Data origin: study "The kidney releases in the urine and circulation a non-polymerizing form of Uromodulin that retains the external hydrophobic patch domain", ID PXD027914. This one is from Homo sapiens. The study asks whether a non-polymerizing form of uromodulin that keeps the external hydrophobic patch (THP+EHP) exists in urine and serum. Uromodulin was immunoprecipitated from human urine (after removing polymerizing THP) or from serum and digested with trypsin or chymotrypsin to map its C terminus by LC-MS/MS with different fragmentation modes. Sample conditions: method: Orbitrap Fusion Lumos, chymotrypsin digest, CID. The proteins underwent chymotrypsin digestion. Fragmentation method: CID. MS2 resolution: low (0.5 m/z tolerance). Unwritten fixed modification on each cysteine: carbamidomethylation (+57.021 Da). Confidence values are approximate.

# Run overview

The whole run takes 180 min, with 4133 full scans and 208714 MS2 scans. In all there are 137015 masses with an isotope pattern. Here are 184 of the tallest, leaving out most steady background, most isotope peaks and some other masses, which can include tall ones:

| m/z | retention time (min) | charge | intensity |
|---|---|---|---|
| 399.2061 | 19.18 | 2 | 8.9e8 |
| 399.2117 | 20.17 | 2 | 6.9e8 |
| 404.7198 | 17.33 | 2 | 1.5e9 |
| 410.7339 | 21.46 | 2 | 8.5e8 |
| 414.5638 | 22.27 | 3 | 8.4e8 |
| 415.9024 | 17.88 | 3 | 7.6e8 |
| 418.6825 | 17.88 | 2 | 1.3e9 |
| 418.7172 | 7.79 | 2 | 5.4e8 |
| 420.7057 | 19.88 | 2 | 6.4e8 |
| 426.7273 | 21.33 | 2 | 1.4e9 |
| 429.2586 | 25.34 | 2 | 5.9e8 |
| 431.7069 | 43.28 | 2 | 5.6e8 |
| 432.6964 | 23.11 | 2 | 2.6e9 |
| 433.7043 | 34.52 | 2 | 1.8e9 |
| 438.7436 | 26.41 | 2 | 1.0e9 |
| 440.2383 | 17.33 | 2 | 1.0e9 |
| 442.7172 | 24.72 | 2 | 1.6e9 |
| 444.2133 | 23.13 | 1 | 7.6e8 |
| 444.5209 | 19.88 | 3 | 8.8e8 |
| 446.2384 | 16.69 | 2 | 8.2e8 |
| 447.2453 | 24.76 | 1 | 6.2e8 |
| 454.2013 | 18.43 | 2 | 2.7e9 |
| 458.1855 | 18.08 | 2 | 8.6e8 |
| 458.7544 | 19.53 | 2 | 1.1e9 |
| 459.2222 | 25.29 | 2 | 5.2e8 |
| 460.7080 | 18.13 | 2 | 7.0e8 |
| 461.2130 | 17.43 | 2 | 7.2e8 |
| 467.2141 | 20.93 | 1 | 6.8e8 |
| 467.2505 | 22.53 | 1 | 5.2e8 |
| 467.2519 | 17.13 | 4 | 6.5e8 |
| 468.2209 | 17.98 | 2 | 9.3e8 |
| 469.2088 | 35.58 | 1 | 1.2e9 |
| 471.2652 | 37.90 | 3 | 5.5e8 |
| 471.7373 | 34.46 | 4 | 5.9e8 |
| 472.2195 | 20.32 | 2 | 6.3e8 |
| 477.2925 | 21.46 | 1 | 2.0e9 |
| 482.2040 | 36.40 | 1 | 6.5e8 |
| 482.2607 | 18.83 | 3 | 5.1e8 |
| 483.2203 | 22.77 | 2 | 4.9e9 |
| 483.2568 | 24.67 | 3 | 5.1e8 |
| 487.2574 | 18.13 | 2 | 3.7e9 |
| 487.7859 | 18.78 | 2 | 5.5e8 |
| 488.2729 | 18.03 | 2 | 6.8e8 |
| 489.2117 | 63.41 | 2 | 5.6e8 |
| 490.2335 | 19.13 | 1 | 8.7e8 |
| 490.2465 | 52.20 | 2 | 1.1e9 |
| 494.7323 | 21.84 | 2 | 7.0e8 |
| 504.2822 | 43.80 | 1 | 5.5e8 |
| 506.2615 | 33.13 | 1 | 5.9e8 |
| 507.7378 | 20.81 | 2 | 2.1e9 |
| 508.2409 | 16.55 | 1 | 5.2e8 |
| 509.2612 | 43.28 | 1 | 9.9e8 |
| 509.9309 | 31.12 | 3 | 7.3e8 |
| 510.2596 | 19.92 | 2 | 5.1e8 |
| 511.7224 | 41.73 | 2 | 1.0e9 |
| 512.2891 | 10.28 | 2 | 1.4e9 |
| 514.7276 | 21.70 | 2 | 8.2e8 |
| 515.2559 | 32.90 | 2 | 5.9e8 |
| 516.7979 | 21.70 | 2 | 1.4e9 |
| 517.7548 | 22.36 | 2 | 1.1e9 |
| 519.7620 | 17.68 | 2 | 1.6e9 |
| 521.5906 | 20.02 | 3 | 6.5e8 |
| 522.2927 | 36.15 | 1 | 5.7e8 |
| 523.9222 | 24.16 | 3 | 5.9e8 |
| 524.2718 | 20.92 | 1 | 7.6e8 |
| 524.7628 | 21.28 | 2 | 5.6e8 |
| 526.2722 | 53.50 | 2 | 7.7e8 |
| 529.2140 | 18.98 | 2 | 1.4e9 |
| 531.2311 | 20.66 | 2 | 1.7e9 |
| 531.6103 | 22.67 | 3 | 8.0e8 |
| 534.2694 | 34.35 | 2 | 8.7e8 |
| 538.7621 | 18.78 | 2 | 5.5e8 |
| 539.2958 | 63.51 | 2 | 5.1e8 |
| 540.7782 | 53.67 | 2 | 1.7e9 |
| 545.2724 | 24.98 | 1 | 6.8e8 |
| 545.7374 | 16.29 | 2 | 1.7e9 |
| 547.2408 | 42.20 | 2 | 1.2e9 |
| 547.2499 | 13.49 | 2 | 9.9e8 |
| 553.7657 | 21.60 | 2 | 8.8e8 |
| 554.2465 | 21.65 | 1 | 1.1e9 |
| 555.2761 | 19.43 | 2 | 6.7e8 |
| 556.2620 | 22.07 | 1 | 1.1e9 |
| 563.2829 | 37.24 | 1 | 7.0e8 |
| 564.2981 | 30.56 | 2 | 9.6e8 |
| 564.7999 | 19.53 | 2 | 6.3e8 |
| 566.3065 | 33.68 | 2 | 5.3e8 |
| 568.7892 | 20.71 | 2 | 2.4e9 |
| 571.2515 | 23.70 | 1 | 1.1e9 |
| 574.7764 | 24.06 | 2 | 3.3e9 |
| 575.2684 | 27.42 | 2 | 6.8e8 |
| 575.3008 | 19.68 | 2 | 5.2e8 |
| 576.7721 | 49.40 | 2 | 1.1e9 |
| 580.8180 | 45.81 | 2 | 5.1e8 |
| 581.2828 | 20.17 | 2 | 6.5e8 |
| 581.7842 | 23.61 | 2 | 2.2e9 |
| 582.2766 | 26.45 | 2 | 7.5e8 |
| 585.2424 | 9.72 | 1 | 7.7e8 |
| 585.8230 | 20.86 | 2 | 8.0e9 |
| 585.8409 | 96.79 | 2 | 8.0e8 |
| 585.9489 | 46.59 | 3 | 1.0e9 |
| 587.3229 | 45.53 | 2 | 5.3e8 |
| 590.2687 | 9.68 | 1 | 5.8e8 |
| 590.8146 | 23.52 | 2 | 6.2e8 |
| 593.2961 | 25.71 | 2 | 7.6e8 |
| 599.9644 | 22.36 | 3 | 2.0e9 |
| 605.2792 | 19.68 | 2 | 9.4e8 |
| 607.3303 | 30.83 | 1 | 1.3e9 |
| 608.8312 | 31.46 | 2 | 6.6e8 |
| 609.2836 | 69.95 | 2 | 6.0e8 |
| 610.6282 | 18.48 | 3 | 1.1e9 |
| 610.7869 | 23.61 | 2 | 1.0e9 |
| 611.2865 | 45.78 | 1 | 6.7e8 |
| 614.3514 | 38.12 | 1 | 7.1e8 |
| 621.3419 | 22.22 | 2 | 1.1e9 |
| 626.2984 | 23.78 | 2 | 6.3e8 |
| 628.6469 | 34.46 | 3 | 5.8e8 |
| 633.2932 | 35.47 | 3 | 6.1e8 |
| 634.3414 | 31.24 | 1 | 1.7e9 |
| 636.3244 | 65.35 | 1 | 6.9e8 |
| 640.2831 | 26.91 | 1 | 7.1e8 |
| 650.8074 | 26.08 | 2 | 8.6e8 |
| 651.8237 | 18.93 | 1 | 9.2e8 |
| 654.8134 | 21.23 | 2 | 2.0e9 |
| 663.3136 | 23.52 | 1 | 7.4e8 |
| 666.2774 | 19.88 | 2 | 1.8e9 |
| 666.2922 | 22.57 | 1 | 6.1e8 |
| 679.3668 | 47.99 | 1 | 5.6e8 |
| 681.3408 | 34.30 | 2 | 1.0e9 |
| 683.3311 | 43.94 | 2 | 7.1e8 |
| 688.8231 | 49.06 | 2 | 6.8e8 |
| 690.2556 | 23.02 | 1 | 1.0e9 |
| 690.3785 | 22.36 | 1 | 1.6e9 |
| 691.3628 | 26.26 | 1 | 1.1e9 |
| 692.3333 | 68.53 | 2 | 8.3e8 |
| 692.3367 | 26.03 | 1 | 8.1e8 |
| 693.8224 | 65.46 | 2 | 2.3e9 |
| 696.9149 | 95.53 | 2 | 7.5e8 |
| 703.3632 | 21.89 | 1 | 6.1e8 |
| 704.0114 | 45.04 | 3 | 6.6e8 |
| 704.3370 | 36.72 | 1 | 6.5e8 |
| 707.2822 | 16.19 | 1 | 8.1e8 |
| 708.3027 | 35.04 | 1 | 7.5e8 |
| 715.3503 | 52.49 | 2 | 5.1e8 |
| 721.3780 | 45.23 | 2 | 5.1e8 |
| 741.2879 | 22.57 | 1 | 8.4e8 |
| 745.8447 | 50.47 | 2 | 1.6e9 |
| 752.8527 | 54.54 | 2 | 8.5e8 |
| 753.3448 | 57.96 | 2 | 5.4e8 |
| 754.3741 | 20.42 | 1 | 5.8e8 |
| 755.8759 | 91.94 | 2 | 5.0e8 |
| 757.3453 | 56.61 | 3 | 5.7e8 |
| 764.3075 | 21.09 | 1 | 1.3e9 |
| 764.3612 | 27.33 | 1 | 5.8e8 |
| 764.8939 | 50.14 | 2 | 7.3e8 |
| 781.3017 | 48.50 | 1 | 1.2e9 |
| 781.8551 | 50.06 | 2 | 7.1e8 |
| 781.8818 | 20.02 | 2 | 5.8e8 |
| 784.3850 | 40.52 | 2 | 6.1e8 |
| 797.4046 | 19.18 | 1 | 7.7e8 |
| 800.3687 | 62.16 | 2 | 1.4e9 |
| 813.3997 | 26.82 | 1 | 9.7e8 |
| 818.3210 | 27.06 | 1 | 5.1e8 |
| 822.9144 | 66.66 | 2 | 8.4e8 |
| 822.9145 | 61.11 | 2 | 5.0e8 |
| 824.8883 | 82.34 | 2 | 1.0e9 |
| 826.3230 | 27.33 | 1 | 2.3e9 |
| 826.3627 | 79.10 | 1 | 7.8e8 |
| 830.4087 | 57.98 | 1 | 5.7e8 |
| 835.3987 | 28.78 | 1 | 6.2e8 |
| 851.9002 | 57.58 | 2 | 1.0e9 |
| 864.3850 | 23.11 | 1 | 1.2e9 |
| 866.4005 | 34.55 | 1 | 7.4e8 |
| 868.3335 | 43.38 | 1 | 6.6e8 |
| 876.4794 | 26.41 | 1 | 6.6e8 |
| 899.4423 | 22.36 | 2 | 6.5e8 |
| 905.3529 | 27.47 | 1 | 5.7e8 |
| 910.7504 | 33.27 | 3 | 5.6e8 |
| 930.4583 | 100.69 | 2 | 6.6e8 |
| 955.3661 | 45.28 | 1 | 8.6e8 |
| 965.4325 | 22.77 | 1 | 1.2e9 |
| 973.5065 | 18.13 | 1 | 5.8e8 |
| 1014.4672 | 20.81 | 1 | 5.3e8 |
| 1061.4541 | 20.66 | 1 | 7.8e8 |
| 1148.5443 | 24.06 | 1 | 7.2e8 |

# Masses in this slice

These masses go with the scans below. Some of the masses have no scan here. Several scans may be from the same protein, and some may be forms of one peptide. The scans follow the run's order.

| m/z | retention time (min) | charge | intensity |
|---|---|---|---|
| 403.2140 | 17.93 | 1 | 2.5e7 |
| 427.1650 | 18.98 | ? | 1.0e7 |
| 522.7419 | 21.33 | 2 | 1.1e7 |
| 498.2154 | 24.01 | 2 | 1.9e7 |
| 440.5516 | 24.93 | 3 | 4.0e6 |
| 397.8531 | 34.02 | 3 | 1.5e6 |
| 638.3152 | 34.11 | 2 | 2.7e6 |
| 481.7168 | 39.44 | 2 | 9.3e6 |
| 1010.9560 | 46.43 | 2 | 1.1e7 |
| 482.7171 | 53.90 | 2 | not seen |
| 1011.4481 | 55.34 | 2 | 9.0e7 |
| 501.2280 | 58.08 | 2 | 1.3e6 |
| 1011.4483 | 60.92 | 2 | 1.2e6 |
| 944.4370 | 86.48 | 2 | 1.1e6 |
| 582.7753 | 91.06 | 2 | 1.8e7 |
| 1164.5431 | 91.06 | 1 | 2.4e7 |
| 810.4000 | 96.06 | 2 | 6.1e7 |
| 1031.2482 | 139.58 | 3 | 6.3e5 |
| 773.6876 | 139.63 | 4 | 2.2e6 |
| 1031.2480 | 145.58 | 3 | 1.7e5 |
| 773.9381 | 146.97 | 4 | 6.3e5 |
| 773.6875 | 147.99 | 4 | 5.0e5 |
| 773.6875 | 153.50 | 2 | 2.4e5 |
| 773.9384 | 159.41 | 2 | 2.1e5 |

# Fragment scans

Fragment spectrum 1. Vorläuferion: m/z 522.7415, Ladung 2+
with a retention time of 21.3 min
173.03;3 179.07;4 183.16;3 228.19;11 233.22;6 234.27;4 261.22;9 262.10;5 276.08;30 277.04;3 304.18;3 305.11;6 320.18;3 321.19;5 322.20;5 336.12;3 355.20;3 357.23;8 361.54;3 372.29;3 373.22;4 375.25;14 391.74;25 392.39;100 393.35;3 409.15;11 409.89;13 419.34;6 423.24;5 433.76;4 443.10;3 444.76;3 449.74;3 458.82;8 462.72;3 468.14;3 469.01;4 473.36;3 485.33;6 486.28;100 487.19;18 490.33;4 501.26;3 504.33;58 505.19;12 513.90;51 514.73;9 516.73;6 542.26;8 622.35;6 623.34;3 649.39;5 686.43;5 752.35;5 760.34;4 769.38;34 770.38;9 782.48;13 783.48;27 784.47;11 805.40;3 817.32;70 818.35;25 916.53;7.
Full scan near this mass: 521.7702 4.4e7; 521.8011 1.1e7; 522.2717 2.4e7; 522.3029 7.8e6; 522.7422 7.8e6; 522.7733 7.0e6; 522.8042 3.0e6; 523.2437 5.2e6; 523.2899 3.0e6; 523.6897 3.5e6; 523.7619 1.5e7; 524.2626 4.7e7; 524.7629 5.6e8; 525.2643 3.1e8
Matched peaks: y1 (179.07), y2 (276.08), y3 (423.24), y6 (817.32), y6^2 (409.15), y7 (916.53), b2 (228.19), b4 (485.33), b5 (622.35), b6 (769.38), y4-H2O (542.26), b4-NH3 (468.14), b6-NH3 (752.35), precursor-H2O^2 (513.90), b5+i (623.34), b6+i (770.38), y6+i (818.35)
Assignment: KVPCHFPC
Certainty: very strong, 99%
From: Polymeric immunoglobulin receptor (PIGR, P01833)

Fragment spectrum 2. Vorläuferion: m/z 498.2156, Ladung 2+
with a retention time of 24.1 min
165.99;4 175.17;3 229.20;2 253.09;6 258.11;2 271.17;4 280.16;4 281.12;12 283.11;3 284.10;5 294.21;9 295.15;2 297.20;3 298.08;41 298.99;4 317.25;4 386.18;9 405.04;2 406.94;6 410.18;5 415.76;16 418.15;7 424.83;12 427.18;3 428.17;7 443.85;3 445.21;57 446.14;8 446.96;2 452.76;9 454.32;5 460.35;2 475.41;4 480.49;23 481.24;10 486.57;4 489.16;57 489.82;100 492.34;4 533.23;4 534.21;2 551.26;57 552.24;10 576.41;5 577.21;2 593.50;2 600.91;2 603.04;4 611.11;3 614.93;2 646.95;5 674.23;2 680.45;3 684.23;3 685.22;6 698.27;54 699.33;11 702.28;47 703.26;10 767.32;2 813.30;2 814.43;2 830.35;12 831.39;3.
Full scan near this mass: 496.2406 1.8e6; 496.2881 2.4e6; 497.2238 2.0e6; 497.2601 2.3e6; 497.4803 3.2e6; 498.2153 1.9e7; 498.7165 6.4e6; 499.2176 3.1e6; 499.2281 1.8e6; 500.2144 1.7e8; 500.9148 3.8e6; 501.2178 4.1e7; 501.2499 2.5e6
Matched peaks: y1 (165.99), y2 (294.21), y3 (454.32), y4 (551.26), y5 (698.27), y6^2 (418.15), b2 (298.08), b3 (445.21), b5 (702.28), b6 (830.35), b6^2 (415.76), y4-H2O (533.23), b2-H2O (280.16), b3-H2O (427.18), b5-H2O (684.23), b6-NH3 (813.30), a5 (674.23), precursor-H2O^2 (489.16), b3+i (446.14), y4+i (552.24), y5+i (699.33), b5+i (703.26), b6+i (831.39)
Assignment: CHFPCKF
Certainty: very strong, 99%
From: Polymeric immunoglobulin receptor (PIGR, P01833)

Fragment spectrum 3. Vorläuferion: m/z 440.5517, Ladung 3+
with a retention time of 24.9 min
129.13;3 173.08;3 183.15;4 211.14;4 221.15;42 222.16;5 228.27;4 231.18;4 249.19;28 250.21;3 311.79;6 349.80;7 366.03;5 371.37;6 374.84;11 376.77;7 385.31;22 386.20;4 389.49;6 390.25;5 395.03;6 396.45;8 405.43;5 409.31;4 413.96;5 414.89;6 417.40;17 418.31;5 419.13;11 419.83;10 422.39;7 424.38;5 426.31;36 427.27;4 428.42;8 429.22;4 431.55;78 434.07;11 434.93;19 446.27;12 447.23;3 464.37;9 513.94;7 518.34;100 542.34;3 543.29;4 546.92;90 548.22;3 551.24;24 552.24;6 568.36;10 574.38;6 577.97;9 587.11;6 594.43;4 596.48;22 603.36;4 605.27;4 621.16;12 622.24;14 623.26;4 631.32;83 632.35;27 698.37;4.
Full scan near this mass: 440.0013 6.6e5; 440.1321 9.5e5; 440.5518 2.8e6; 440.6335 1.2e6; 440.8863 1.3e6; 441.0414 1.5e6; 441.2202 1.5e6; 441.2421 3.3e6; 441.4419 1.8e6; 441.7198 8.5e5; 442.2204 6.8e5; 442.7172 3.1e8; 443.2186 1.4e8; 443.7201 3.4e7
Relative to scan 1, the neutral mass is about 275.16 Da heavier. The peaks in common include scan 1's b5. Moved by the same mass, divided by the ion's charge: that scan's y2 to 551.24 (y4 here), y3 to 698.37 (y5 here), y6^2 to 546.92 (y8^2 here).
Matched peaks: y4 (551.24), y5 (698.37), y5^2 (349.80), y8^2 (546.92), y9^2 (596.48), b5 (622.24), b6^2 (385.31), b7^2 (434.07), b9^2 (577.97), precursor-H2O^3 (434.93), y4+i (552.24), b5+i (623.26)
Assignment: KVPCHFPCKF
Certainty: very strong, 99%
From: Polymeric immunoglobulin receptor (PIGR, P01833)

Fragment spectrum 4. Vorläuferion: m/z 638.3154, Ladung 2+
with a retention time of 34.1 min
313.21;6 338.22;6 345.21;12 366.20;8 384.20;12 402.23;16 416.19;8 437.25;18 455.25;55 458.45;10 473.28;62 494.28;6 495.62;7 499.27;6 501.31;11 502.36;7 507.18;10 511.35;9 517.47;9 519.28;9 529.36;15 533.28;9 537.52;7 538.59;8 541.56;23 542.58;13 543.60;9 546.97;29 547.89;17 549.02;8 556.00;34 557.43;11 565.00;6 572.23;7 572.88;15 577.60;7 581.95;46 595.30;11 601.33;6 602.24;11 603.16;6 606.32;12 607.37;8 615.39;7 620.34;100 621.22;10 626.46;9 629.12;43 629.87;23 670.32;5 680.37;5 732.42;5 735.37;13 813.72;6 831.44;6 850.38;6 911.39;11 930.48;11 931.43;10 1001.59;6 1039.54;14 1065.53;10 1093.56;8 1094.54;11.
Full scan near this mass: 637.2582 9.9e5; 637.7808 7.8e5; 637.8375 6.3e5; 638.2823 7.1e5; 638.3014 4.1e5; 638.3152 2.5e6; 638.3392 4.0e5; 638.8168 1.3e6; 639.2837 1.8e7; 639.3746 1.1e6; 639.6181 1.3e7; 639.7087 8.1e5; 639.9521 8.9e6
Matched peaks: y6 (606.32), y7 (735.37), y8 (850.38), y10 (1065.53), y10^2 (533.28), y11^2 (581.95), b6 (670.32), b9 (911.39), b10 (1039.54), b11^2 (556.00), b11-NH3 (1093.56), precursor-H2O^2 (629.12)
Assignment: LPSQDEGPSKAF
Certainty: very strong, 99%
From: Polymeric immunoglobulin receptor (PIGR, P01833)

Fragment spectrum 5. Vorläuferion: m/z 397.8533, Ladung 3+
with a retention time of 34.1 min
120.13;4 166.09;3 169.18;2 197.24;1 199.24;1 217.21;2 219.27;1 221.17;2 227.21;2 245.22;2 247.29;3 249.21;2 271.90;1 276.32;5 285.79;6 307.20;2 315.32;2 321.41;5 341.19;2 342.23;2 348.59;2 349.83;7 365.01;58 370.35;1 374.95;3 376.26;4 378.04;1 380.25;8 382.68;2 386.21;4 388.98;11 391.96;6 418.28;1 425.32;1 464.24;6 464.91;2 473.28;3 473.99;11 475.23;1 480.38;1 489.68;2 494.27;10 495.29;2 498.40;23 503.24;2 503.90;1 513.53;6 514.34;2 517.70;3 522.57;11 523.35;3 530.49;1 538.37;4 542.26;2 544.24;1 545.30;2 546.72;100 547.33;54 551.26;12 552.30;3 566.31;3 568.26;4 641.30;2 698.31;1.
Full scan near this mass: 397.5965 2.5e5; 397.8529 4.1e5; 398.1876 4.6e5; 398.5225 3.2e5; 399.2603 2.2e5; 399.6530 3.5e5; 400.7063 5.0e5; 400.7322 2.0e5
Compared with scan 3, the neutral mass is about 128.10 Da lighter. The peaks in common include scan 3's y4, y5^2 and y8^2. Moved by the same mass: that scan's b5 to 494.27 (b4 here).
Matched peaks: y1 (166.09), y4 (551.26), y5^2 (349.83), y7^2 (498.40), y8^2 (546.72), y8^3 (365.01), b4 (494.27), F immonium (120.13), b4+i (495.29), y4+i (552.30)
Assignment: VPCHFPCKF
Certainty: very strong, 99%
From: Polymeric immunoglobulin receptor (PIGR, P01833)

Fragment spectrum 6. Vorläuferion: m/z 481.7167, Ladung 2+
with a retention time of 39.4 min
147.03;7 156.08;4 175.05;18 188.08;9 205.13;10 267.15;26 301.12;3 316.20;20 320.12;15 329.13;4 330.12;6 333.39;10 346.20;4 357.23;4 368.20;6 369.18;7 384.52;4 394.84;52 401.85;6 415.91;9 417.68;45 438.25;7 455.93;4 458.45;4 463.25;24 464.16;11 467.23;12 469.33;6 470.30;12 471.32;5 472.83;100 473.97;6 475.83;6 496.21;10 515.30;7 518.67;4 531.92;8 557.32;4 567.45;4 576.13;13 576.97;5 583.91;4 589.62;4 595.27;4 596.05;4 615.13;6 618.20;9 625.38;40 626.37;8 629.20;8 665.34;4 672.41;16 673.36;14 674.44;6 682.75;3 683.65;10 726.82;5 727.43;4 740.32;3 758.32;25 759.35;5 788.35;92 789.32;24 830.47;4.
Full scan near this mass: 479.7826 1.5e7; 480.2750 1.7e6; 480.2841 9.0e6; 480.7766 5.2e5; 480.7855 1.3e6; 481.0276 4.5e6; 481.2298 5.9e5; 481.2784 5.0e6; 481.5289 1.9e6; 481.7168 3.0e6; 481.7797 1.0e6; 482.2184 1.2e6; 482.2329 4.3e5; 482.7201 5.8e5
Matched peaks: y1 (205.13), y2 (368.20), y3 (496.21), y4 (625.38), y5 (788.35), y5^2 (394.84), y6^2 (438.25), b2 (175.05), b4 (467.23), b5 (595.27), b6 (758.32), y1-NH3 (188.08), b3-H2O (320.12), b6-H2O (740.32), a2 (147.03), precursor-H2O^2 (472.83), y4+i (626.37), b6+i (759.35), y5+i (789.32)
Assignment: SSYEKYW
Certainty: very strong, 99%
From: Polymeric immunoglobulin receptor (PIGR, P01833)

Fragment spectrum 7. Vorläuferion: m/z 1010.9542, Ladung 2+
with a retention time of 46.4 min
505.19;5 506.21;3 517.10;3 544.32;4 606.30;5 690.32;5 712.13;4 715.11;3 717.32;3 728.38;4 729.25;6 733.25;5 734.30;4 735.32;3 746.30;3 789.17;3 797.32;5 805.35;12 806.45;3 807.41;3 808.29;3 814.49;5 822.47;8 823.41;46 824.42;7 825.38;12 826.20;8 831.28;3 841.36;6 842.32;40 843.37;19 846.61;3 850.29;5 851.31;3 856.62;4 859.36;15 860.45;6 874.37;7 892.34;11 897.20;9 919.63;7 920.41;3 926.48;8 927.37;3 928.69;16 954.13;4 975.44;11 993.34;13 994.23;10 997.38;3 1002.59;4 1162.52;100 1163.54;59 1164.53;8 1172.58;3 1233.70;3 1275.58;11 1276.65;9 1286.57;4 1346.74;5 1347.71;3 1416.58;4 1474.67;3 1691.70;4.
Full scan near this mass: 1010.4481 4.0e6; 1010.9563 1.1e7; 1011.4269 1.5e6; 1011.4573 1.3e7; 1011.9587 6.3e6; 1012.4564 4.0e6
Relative to scan 4, the neutral mass is about 745.28 Da heavier. The peaks in common include scan 4's y6 and y8. Shifted by that mass, divided by the ion's charge: that scan's b11^2 to 928.69 (b18^2 here), y11^2 to 954.13 (y18^2 here).
Matched peaks: y6 (606.30), y8 (850.29), y11 (1162.52), y12 (1275.58), y13 (1346.74), y14 (1474.67), y16 (1691.70), y16^2 (846.61), y17^2 (897.20), y18^2 (954.13), b7 (746.30), b8 (859.36), b12 (1286.57), b18^2 (928.69), y7-H2O (717.32), b7-H2O (728.38), b7-NH3 (729.25), b8-H2O (841.36), b8-NH3 (842.32), a8 (831.28), b8-NH3+i (843.37), b8+i (860.45), y11+i (1163.54), y12+i (1276.65), y13+i (1347.71)
Assignment: NNTGCQALPSQDEGPSKAF
Certainty: very strong, 99%
From: Polymeric immunoglobulin receptor (PIGR, P01833)

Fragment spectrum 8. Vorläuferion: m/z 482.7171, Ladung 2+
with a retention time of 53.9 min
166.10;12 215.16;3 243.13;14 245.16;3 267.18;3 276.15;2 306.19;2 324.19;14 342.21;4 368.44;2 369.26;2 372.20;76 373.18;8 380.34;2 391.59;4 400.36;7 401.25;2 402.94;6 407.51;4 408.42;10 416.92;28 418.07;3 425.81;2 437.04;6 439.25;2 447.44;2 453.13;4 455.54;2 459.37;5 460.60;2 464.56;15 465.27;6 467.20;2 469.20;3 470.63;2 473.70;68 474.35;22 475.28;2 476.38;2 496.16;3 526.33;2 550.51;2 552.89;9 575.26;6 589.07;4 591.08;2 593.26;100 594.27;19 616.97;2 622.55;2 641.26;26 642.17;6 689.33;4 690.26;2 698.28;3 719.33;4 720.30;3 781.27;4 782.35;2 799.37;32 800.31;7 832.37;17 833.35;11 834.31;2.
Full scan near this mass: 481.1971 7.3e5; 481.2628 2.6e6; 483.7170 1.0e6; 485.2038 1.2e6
Matched peaks: y1 (166.10), y2 (267.18), y3 (324.19), y5 (496.16), y6 (593.26), b2 (243.13), b3 (372.20), b4 (469.20), b6 (641.26), b7 (698.28), b8 (799.37), y3-H2O (306.19), y6-H2O (575.26), b8-H2O (781.27), a2 (215.16), precursor-H2O^2 (473.70), b3+i (373.18), y6+i (594.27), b6+i (642.17), b8+i (800.31)
Assignment: LEEPGN[+0.9840]GTF
Certainty: very strong, 99%
From: Polymeric immunoglobulin receptor (PIGR, P01833)

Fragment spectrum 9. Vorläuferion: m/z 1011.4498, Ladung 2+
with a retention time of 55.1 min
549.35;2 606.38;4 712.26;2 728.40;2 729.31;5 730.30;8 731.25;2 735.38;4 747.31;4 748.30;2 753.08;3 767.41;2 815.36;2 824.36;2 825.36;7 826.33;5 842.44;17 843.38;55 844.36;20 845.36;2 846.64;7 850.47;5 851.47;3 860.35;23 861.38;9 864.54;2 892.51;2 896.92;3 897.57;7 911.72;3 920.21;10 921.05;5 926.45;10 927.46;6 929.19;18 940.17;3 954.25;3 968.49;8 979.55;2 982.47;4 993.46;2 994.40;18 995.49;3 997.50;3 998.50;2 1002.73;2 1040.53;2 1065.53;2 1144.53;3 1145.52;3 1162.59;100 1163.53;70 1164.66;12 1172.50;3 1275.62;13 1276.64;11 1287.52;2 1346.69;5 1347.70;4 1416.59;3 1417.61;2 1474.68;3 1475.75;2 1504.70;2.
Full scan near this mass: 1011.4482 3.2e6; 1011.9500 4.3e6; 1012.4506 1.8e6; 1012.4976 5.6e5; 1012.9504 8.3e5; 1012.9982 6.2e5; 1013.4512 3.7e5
Against scan 7, this peptide measures about 0.99 Da heavier. The peaks in common include scan 7's b18^2, y6, y8, y11, y12, y13, y14 and y17^2.
Matched peaks: y5 (549.35), y6 (606.38), y7 (735.38), y8 (850.47), y10 (1065.53), y11 (1162.59), y12 (1275.62), y13 (1346.69), y14 (1474.68), y17^2 (896.92), b7 (747.31), b8 (860.35), b11 (1172.50), b12 (1287.52), b13 (1416.59), b18^2 (929.19), b7-H2O (729.31), b7-NH3 (730.30), b8-H2O (842.44), b8-NH3 (843.38), b7-NH3+i (731.25), b7+i (748.30), b8-NH3+i (844.36), y8+i (851.47), b8+i (861.38), y11+i (1163.53), y12+i (1276.64), y13+i (1347.70), b13+i (1417.61), y14+i (1475.75)
Assignment: NN[+0.9840]TGCQALPSQDEGPSKAF
Certainty: weak, 60%
Other contenders: N[+0.9840]NTGCQALPSQDEGPSKAF (very weak, 30%); NNTGCQ[+0.9840]ALPSQDEGPSKAF (very weak, 10%)
The fragments leave the site open.
From: Polymeric immunoglobulin receptor (PIGR, P01833)

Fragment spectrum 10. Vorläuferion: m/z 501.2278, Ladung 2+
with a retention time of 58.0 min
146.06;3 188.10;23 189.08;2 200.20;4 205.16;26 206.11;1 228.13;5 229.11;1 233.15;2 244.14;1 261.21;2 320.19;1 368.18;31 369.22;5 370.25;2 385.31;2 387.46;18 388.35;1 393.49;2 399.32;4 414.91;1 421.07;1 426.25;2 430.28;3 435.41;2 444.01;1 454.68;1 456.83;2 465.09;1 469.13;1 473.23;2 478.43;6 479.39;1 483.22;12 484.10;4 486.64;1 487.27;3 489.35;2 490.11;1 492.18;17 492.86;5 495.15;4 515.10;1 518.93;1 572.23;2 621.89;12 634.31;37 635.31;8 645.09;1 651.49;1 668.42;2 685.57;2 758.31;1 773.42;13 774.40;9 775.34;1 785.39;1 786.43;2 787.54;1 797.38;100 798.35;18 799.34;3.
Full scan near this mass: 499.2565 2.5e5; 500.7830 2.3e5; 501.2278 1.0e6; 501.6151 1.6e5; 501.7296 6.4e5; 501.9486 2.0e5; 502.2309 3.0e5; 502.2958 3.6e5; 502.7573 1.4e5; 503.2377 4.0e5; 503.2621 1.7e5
Matched peaks: y1 (205.16), y2 (368.18), b4 (430.28), b5 (487.27), b6 (634.31), b7 (797.38), y1-NH3 (188.10), precursor-H2O^2 (492.18), y2+i (369.22), b6+i (635.31), b7+i (798.35)
Assignment: SRDAGFYW
Certainty: very strong, 99%
From: Polymeric immunoglobulin receptor (PIGR, P01833)

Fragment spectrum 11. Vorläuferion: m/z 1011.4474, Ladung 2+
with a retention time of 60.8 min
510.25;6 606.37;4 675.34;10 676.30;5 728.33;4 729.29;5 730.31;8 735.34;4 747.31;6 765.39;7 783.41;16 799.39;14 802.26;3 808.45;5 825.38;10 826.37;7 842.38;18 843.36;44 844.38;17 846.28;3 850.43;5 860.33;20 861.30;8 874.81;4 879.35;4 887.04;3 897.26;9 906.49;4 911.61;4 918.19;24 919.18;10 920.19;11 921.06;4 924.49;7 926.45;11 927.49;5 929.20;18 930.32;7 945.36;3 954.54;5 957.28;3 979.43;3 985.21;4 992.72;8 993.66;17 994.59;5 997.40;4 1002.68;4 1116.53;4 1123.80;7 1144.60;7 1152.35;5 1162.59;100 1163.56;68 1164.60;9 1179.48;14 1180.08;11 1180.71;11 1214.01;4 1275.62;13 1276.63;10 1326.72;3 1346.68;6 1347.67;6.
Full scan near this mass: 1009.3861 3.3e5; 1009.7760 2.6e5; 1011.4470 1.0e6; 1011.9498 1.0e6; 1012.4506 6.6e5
Compared with scan 7, the neutral mass is about 0.99 Da heavier. The peaks in common include scan 7's y6, y8, y11, y12, y13, y17^2 and y18^2.
Matched peaks: y6 (606.37), y7 (735.34), y8 (850.43), y11 (1162.59), y12 (1275.62), y13 (1346.68), y17^2 (897.26), y18^2 (954.54), b7 (747.31), b8 (860.33), b9 (957.28), b18^2 (929.20), b7-H2O (729.29), b7-NH3 (730.31), b8-H2O (842.38), b8-NH3 (843.36), b8-NH3+i (844.38), b8+i (861.30), y11+i (1163.56), y12+i (1276.63)
Assignment: NN[+0.9840]TGCQALPSQDEGPSKAF
Certainty: moderate, 65%
Other contenders: N[+0.9840]NTGCQALPSQDEGPSKAF (very weak, 20%); NNTGCQ[+0.9840]ALPSQDEGPSKAF (very weak, 10%)
The fragments leave the site open.
From: Polymeric immunoglobulin receptor (PIGR, P01833)

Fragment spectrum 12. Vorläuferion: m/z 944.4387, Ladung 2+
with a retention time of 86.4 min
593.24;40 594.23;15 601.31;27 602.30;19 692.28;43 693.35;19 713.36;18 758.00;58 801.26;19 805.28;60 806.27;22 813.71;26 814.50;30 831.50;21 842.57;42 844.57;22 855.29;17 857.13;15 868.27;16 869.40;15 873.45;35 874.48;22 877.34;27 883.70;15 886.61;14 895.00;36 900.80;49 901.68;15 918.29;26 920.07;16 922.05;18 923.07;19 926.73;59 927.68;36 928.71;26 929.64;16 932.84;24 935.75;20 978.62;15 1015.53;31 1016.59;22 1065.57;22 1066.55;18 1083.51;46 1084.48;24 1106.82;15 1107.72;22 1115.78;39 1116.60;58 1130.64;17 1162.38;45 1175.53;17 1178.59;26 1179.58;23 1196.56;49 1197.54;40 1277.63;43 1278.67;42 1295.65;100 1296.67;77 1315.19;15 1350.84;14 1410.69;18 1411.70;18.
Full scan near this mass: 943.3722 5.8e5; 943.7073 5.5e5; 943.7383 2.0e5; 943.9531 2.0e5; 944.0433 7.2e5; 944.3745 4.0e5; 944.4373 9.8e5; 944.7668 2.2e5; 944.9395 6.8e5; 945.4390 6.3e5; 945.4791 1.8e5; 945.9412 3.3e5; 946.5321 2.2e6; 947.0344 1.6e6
Matched peaks: y5 (593.24), y6 (692.28), y7 (805.28), y9 (1015.53), y10 (1175.53), b7 (713.36), b8 (873.45), b10 (1083.51), b11 (1196.56), b12 (1295.65), b13 (1410.69), b8-H2O (855.29), b10-H2O (1065.57), b11-H2O (1178.59), b12-H2O (1277.63), b16^2 or y15-H2O^2 (842.57), y5+i (594.23), y6+i (693.35), y7+i (806.27), b8+i (874.48), y9+i (1016.59), b10-H2O+i (1066.55), b10+i (1084.48), b11+i (1197.54), b12-H2O+i (1278.67), b12+i (1296.67), b13+i (1411.70)
Assignment: EGAQNGRCPLLVDSEGW
Certainty: very strong, 99%
From: Polymeric immunoglobulin receptor (PIGR, P01833)

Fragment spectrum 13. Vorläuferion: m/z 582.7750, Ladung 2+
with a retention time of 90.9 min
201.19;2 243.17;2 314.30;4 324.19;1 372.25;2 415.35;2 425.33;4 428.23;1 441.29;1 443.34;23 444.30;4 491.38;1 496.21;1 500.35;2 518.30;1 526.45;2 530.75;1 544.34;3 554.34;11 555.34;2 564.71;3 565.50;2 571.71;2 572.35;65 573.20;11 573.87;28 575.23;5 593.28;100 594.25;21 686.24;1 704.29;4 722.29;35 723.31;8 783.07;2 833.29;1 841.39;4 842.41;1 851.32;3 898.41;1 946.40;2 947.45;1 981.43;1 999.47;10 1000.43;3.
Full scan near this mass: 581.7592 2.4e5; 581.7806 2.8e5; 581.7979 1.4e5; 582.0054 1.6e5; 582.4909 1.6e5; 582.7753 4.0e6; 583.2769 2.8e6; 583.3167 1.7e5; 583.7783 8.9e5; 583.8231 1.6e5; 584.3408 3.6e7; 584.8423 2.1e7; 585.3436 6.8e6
Compared with scan 8, this peptide measures about 200.12 Da heavier. Recurring here: scan 8's y3 and y6. Shifted by that mass: that scan's b2 to 443.34 (b4 here), b3 to 572.35 (b5 here), b6 to 841.39 (b8 here), b7 to 898.41 (b9 here), b8 to 999.47 (b10 here).
Matched peaks: y3 (324.19), y6 (593.28), y7 (722.29), y8 (851.32), b3 (314.30), b4 (443.34), b5 (572.35), b8 (841.39), b9 (898.41), b10 (999.47), y6-H2O (575.23), y7-H2O (704.29), b4-H2O (425.33), b5-H2O (554.34), a5 (544.34), precursor-H2O^2 (573.87), b4+i (444.30), b5-H2O+i (555.34), b5+i (573.20), y6+i (594.25), y7+i (723.31), b8+i (842.41), b10+i (1000.43)
Assignment: SLLEEPGN[+0.9840]GTF
Certainty: strong, 95%
From: Polymeric immunoglobulin receptor (PIGR, P01833)

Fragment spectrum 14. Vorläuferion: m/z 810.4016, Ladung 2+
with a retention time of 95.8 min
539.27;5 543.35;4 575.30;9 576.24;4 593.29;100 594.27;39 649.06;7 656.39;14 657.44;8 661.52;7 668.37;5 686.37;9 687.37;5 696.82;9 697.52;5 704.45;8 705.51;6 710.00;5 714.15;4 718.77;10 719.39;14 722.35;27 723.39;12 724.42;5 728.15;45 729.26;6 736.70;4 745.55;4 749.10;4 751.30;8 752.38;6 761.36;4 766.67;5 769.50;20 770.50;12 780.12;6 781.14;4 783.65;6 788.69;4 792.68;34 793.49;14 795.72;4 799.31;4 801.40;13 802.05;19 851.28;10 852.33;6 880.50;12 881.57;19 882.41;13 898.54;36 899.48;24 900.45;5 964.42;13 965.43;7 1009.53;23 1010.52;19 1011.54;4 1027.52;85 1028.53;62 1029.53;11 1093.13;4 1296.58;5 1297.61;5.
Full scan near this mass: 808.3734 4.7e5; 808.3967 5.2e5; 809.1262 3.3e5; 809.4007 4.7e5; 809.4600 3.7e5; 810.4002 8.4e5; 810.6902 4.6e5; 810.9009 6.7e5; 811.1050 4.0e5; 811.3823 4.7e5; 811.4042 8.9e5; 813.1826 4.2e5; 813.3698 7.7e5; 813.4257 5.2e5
Relative to scan 13, the neutral mass is about 455.25 Da heavier. The peaks in common include that scan's y6, y7 and y8. Moved by the same mass: that scan's b3 to 769.50 (b7 here), b4 to 898.54 (b8 here), b5 to 1027.52 (b9 here), b8 to 1296.58 (b12 here).
Matched peaks: y6 (593.29), y7 (722.35), y8 (851.28), y9 (964.42), b5 (543.35), b6 (656.39), b7 (769.50), b8 (898.54), b9 (1027.52), b12 (1296.58), b14^2 (728.15), y6-H2O (575.30), b8-H2O (880.50), b8-NH3 (881.57), b9-H2O (1009.53), precursor-H2O^2 (801.40), y6+i (594.27), b6+i (657.44), y7+i (723.39), b7+i (770.50), y8+i (852.33), b8-NH3+i (882.41), b8+i (899.48), y9+i (965.43), b9+i (1028.53), b12+i (1297.61)
Assignment: EGRLSLLEEPGN[+0.9840]GTF
Certainty: strong, 95%
From: Polymeric immunoglobulin receptor (PIGR, P01833)

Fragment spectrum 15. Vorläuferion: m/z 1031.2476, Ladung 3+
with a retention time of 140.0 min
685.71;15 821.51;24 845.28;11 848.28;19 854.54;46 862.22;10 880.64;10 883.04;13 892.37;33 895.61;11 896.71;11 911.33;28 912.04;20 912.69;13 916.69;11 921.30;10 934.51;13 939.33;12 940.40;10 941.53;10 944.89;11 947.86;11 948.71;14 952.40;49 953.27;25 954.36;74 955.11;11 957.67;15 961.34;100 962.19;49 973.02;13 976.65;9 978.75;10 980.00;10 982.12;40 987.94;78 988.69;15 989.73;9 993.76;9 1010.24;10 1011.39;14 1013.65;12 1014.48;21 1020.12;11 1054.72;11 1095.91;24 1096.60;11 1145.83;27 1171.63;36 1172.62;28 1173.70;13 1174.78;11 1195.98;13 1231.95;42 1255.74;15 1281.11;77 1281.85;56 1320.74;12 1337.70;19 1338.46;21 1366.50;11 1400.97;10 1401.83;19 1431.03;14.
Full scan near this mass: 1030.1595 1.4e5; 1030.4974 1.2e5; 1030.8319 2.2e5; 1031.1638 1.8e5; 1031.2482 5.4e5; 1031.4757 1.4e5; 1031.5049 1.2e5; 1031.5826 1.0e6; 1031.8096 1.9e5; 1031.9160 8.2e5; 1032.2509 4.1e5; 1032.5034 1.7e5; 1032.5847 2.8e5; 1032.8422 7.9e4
Matched peaks: y17^2 (862.22), y19^2 (955.11), b8 (941.53), b9 (1054.72), b17^2 (961.34), b18^2 (1010.24), b20^2 (1095.91), b22^2 (1195.98), b24^2 (1281.11), b24^3 (854.54), b28^3 (987.94), b16^2 or y26^3 (912.04)
Assignment: RTTVEIKIIEGEPN[+0.9840]LKVPGNVTAVLGETL
Certainty: weak, 45%
Other contenders: RTTVEIKIIEGEPNLKVPGN[+0.9840]VTAVLGETL (weak, 40%)
The fragments leave the site open.
From: Polymeric immunoglobulin receptor (PIGR, P01833), if the peptide is right

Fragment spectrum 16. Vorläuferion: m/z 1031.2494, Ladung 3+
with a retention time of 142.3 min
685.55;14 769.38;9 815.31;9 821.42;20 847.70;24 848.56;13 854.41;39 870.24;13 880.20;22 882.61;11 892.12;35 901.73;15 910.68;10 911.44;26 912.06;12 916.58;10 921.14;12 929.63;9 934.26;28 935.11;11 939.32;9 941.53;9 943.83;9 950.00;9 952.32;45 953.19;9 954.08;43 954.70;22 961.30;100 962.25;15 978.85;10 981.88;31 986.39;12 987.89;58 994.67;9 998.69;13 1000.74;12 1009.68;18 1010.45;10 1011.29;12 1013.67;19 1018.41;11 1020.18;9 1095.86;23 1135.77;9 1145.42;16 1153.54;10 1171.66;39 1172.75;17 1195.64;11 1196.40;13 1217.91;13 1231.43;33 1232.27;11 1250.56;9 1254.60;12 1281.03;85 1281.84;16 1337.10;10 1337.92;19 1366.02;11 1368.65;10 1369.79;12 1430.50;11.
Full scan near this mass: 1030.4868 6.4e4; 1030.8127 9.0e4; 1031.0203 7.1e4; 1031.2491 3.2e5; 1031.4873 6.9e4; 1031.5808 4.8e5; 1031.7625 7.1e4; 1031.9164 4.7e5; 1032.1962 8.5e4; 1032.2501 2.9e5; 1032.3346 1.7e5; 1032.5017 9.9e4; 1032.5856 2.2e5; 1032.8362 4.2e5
Matched peaks: y12 (1171.66), b8 (941.53), b12 (1369.79), b12^2 (685.55), b15^2 (847.70), b17^2 (961.30), b18^2 (1009.68), b20^2 (1095.86), b21^2 (1145.42), b22^2 (1195.64), b23^2 (1231.43), b24^2 (1281.03), b24^3 (854.41), b25^3 (892.12), b26^2 (1366.02), b27^2 (1430.50), b27^3 (954.08), b28^3 (987.89), b17-H2O^2 (952.32), y12+i (1172.75)
Assignment: RTTVEIKIIEGEPNLKVPGN[+0.9840]VTAVLGETL
Certainty: strong, 90%
From: Polymeric immunoglobulin receptor (PIGR, P01833)

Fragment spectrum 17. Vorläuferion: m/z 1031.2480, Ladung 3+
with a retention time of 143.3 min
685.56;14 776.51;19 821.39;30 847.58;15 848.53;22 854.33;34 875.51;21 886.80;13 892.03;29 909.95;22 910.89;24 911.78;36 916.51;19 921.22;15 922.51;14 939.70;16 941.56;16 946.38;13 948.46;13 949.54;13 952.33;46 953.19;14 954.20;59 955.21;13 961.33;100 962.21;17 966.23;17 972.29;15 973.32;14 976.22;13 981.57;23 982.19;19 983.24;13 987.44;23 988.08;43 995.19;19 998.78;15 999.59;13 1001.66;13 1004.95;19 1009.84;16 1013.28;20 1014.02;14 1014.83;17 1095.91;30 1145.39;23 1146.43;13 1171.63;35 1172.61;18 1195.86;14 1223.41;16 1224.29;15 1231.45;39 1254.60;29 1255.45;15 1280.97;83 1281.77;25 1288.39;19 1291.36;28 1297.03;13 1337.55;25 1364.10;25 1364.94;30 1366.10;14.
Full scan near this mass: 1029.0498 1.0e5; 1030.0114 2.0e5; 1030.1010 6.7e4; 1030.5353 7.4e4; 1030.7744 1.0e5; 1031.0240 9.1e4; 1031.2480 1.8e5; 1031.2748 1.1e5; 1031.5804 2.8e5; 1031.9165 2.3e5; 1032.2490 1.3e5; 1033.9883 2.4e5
Same precursor as scan 16. The peaks in common include scan 16's b20^2, b21^2, b22^2, b23^2, b24^2, b24^3, b27^3 and y12.
Matched peaks: y12 (1171.63), b8 (941.56), b12^2 (685.56), b15^2 (847.58), b16^2 (911.78), b17^2 (961.33), b18^2 (1009.84), b20^2 (1095.91), b21^2 (1145.39), b22^2 (1195.86), b23^2 (1231.45), b23^3 (821.39), b24^2 (1280.97), b24^3 (854.33), b25^2 (1337.55), b27^3 (954.20), b17-H2O^2 (952.33), y12+i (1172.61)
Assignment: RTTVEIKIIEGEPNLKVPGN[+0.9840]VTAVLGETL
Certainty: moderate, 80%
Other contenders: RTTVEIKIIEGEPN[+0.9840]LKVPGNVTAVLGETL (very weak, 10%)
The fragments leave the site open.
From: Polymeric immunoglobulin receptor (PIGR, P01833)

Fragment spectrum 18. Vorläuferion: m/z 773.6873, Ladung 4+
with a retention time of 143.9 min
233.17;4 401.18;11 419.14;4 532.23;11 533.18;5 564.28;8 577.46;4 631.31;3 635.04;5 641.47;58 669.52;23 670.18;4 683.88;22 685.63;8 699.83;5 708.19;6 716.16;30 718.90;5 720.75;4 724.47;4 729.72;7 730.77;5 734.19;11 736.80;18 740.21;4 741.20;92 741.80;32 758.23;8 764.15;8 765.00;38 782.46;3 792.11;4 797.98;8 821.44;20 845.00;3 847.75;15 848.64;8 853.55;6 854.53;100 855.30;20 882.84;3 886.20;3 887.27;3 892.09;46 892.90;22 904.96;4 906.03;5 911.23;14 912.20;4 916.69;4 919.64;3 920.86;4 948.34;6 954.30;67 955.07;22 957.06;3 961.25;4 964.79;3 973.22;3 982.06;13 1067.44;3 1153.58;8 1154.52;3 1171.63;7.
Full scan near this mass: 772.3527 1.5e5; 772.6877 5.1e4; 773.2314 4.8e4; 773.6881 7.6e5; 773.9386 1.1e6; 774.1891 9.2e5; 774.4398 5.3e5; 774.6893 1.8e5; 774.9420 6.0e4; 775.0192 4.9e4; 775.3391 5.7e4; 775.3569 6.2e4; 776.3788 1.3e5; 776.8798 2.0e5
Same neutral mass as scan 16, in a different charge state, but 2 min later. Recurring here: scan 16's b15^2, b17^2, b24^3, b25^3 and y12.
Matched peaks: y2 (233.17), y4 (419.14), y5 (532.23), y6 (631.31), y12 (1171.63), y14^2 (699.83), b13^2 (734.19), b15^2 (847.75), b17^2 (961.25), b17^3 (641.47), b23^3 (821.44), b24^3 (854.53), b25^3 (892.09), y4-H2O (401.18), y12-H2O (1153.58), b26^3 or b16^2 (911.23), y5+i (533.18), y12-H2O+i (1154.52)
Assignment: RTTVEIKIIEGEPNLKVPGN[+0.9840]VTAVLGETL
Certainty: strong, 85%
From: Polymeric immunoglobulin receptor (PIGR, P01833)

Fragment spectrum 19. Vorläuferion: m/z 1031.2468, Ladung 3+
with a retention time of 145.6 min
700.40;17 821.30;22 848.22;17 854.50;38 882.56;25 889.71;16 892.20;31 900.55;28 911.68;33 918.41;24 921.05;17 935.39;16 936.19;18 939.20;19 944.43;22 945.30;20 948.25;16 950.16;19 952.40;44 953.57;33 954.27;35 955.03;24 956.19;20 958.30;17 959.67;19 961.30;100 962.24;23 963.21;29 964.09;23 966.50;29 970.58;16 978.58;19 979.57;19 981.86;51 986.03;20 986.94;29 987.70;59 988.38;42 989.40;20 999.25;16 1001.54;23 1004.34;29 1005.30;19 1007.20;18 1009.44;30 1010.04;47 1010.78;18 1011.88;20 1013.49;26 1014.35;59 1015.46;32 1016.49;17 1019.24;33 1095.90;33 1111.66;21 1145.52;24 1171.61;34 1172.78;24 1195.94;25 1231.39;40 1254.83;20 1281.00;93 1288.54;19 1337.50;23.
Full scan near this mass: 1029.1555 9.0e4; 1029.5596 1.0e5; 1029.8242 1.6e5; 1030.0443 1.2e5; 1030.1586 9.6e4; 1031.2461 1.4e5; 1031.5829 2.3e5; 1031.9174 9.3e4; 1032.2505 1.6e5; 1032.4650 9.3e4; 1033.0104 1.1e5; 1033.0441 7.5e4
The same neutral mass as scan 18, in a different charge state, but 2 min later. Recurring here: that scan's b17^2, b24^3, b25^3 and y12.
Matched peaks: y12 (1171.61), b6 (700.40), b16^2 (911.68), b17^2 (961.30), b18^2 (1010.04), b20^2 (1095.90), b22^2 (1195.94), b23^2 (1231.39), b24^2 (1281.00), b24^3 (854.50), b25^2 (1337.50), b25^3 (892.20), b28^3 (987.70), y12+i (1172.78)
Assignment: RTTVEIKIIEGEPNLKVPGN[+0.9840]VTAVLGETL
Certainty: weak, 50%
Other contenders: RTTVEIKIIEGEPN[+0.9840]LKVPGNVTAVLGETL (very weak, 30%)
The fragments leave the site open.
From: Polymeric immunoglobulin receptor (PIGR, P01833), if the peptide is right

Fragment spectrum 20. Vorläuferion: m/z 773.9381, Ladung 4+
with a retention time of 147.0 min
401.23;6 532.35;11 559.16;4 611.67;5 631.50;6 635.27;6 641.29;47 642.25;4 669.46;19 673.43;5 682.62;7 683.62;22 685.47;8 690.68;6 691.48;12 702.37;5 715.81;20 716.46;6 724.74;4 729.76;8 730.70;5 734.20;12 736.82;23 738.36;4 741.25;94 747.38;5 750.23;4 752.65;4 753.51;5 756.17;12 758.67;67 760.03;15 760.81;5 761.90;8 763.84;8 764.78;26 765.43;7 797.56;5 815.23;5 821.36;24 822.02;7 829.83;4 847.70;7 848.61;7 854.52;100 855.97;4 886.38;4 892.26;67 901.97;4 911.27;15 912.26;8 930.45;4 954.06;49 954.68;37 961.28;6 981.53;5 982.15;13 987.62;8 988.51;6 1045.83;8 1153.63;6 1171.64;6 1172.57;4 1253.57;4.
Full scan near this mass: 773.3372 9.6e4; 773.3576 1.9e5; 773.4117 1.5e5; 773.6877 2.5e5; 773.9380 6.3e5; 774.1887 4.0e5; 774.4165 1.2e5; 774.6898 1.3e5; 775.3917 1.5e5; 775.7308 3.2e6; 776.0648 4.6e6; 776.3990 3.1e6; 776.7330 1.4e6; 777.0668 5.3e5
Matched peaks: y5 (532.35), y6 (631.50), y7 (702.37), y12 (1171.64), y19^2 (954.68), b12^2 (685.47), b13^2 (734.20), b15^2 (847.70), b17^2 (961.28), b17^3 (641.29), b21^3 (763.84), b23^3 (821.36), b24^3 (854.52), b25^3 (892.26), b27^3 (954.06), y4-H2O (401.23), y12-H2O (1153.63), b26^3 or b16^2 (911.27), y12+i (1172.57)
Assignment: RTTVEIKIIEGEPNLKVPGN[+0.9840]VTAVLGETL picked at isotope +1
Certainty: moderate, 80%
Other contenders: RTTVEIKIIEGEPN[+0.9840]LKVPGNVTAVLGETL picked at isotope +1 (very weak, 10%)
From: Polymeric immunoglobulin receptor (PIGR, P01833)

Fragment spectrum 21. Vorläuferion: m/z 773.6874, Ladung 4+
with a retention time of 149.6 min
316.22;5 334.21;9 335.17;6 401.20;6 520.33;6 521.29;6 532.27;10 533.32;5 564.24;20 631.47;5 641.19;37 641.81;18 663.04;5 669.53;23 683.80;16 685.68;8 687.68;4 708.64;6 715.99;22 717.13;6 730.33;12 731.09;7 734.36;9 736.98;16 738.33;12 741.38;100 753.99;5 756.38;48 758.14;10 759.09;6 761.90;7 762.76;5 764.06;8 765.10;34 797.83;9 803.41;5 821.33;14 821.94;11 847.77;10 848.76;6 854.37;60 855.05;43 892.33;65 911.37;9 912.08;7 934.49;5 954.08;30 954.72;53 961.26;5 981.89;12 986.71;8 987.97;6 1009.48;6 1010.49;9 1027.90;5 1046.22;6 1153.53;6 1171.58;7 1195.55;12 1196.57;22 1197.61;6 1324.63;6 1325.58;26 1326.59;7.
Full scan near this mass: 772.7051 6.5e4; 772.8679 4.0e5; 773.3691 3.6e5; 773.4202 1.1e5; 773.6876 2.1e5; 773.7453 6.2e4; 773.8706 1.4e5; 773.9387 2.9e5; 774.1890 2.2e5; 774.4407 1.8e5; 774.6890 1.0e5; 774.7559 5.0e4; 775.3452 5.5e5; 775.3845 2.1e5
The same precursor as scan 18, but 6 min later. The peaks in common include that scan's b17^2, b17^3, b23^3, b24^3, b25^3, y5, y6 and y12.
Matched peaks: y5 (532.27), y6 (631.47), y8 (803.41), y12 (1171.58), y15^2 (756.38), y19^2 (954.72), y23^2 (1196.57), b13^2 (734.36), b15^2 (847.77), b17^2 (961.26), b17^3 (641.19), b22^2 (1195.55), b22^3 (797.83), b23^3 (821.33), b24^3 (854.37), b25^3 (892.33), b27^3 (954.08), y4-H2O (401.20), y12-H2O (1153.53), y20-H2O^2 (1010.49)
Assignment: RTTVEIKIIEGEPNLKVPGN[+0.9840]VTAVLGETL
Certainty: moderate, 70%
Other contenders: RTTVEIKIIEGEPN[+0.9840]LKVPGNVTAVLGETL (very weak, 15%)
The fragments leave the site open.
From: Polymeric immunoglobulin receptor (PIGR, P01833)

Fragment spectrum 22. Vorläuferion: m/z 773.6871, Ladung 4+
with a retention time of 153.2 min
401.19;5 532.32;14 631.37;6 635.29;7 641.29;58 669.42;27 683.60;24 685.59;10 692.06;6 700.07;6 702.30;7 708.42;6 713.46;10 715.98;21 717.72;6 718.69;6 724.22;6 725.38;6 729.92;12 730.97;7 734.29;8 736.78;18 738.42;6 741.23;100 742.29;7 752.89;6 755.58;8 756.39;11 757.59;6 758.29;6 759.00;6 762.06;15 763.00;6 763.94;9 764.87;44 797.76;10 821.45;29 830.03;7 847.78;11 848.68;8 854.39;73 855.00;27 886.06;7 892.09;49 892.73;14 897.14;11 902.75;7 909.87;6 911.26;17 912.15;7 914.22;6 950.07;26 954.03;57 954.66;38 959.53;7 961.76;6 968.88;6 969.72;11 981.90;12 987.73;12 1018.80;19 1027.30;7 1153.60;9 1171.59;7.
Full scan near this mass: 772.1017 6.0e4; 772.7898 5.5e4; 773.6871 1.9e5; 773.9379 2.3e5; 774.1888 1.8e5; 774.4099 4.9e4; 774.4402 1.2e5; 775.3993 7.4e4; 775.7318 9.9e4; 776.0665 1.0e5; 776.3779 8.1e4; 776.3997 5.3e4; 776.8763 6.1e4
Same precursor as scan 18, but 9 min later. The peaks in common include that scan's b17^3, b23^3, b24^3, b25^3, y5, y6, y12 and y14^2.
Matched peaks: y5 (532.32), y6 (631.37), y7 (702.30), y12 (1171.59), y14^2 (700.07), y15^2 (756.39), b12^2 (685.59), b13^2 (734.29), b15^2 (847.78), b17^3 (641.29), b21^3 (763.94), b22^3 (797.76), b23^3 (821.45), b24^3 (854.39), b25^3 (892.09), b27^3 (954.03), b28^3 (987.73), y4-H2O (401.19), y12-H2O (1153.60)
Assignment: RTTVEIKIIEGEPNLKVPGN[+0.9840]VTAVLGETL
Certainty: weak, 60%
Other contenders: RTTVEIKIIEGEPN[+0.9840]LKVPGNVTAVLGETL (very weak, 25%)
The fragments leave the site open.
From: Polymeric immunoglobulin receptor (PIGR, P01833), if the peptide is right

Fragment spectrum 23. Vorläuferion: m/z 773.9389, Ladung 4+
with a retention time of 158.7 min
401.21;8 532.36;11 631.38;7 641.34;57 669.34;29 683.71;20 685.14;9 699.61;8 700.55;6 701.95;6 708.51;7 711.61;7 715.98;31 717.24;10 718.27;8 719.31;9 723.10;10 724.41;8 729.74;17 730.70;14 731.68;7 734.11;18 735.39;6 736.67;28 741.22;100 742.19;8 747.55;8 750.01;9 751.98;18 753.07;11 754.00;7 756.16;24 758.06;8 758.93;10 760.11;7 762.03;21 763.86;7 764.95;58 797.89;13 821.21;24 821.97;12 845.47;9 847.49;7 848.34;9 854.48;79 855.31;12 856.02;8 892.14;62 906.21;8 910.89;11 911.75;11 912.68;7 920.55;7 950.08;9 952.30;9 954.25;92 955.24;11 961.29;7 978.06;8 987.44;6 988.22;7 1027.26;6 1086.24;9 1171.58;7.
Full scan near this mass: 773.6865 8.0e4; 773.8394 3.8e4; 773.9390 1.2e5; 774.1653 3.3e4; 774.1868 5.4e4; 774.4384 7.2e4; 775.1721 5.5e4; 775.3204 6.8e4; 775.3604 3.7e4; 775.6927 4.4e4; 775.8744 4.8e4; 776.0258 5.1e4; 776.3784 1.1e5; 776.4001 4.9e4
Matched peaks: y5 (532.36), y6 (631.38), y12 (1171.58), b13^2 (734.11), b15^2 (847.49), b17^2 (961.29), b17^3 (641.34), b24^3 (854.48), b25^3 (892.14), b27^3 (954.25), y4-H2O (401.21), y15-H2O^2 (747.55), b17-H2O^2 (952.30)
Assignment: RTTVEIKIIEGEPNLKVPGN[+0.9840]VTAVLGETL picked at isotope +1
Certainty: moderate, 80%
Other contenders: RTTVEIKIIEGEPN[+0.9840]LKVPGNVTAVLGETL picked at isotope +1 (very weak, 10%)
From: Polymeric immunoglobulin receptor (PIGR, P01833)

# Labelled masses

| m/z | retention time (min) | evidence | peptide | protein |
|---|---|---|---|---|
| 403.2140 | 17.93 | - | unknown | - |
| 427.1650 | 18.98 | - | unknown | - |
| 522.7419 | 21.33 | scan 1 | KVPCHFPC | PIGR |
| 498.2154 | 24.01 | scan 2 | CHFPCKF | PIGR |
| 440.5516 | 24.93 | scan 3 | KVPCHFPCKF | PIGR |
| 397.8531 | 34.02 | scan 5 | VPCHFPCKF | PIGR |
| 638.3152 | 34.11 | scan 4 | LPSQDEGPSKAF | PIGR |
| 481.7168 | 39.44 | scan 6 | SSYEKYW | PIGR |
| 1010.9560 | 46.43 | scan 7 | NNTGCQALPSQDEGPSKAF | PIGR |
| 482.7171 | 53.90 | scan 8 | LEEPGN[+0.9840]GTF | PIGR |
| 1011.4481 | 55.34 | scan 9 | NN[+0.9840]TGCQALPSQDEGPSKAF (site uncertain) | PIGR |
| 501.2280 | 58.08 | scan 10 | SRDAGFYW | PIGR |
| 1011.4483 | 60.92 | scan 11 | NN[+0.9840]TGCQALPSQDEGPSKAF (site uncertain) | PIGR |
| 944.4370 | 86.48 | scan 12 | EGAQNGRCPLLVDSEGW | PIGR |
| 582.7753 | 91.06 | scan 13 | SLLEEPGN[+0.9840]GTF | PIGR |
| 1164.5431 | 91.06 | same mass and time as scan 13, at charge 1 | SLLEEPGN[+0.9840]GTF | PIGR |
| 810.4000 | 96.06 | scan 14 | EGRLSLLEEPGN[+0.9840]GTF | PIGR |
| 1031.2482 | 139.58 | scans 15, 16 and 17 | RTTVEIKIIEGEPNLKVPGN[+0.9840]VTAVLGETL | PIGR |
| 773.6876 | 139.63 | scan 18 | RTTVEIKIIEGEPNLKVPGN[+0.9840]VTAVLGETL | PIGR |
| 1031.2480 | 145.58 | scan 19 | RTTVEIKIIEGEPNLKVPGN[+0.9840]VTAVLGETL (uncertain) | PIGR, if the peptide is right |
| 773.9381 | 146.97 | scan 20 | RTTVEIKIIEGEPNLKVPGN[+0.9840]VTAVLGETL picked at isotope +1 (uncertain) | PIGR |
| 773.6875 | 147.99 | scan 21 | RTTVEIKIIEGEPNLKVPGN[+0.9840]VTAVLGETL (site uncertain) | PIGR |
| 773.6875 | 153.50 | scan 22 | RTTVEIKIIEGEPNLKVPGN[+0.9840]VTAVLGETL (uncertain) | PIGR, if the peptide is right |
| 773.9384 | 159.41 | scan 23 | RTTVEIKIIEGEPNLKVPGN[+0.9840]VTAVLGETL picked at isotope +1 (uncertain) | PIGR |

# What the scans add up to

- Scans 1, 2, 3, 4, 5, 6, 7, 8, 9, 10, 11, 12, 13, 14, 16, 17, 18, 20, 21 and 23: 13 peptides of Polymeric immunoglobulin receptor (PIGR, P01833). These scans cover residues 388-404, 410-424, 433-440, 450-495 and 499-517 of its 764 residues. Scans 15, 19 and 22 may belong here too.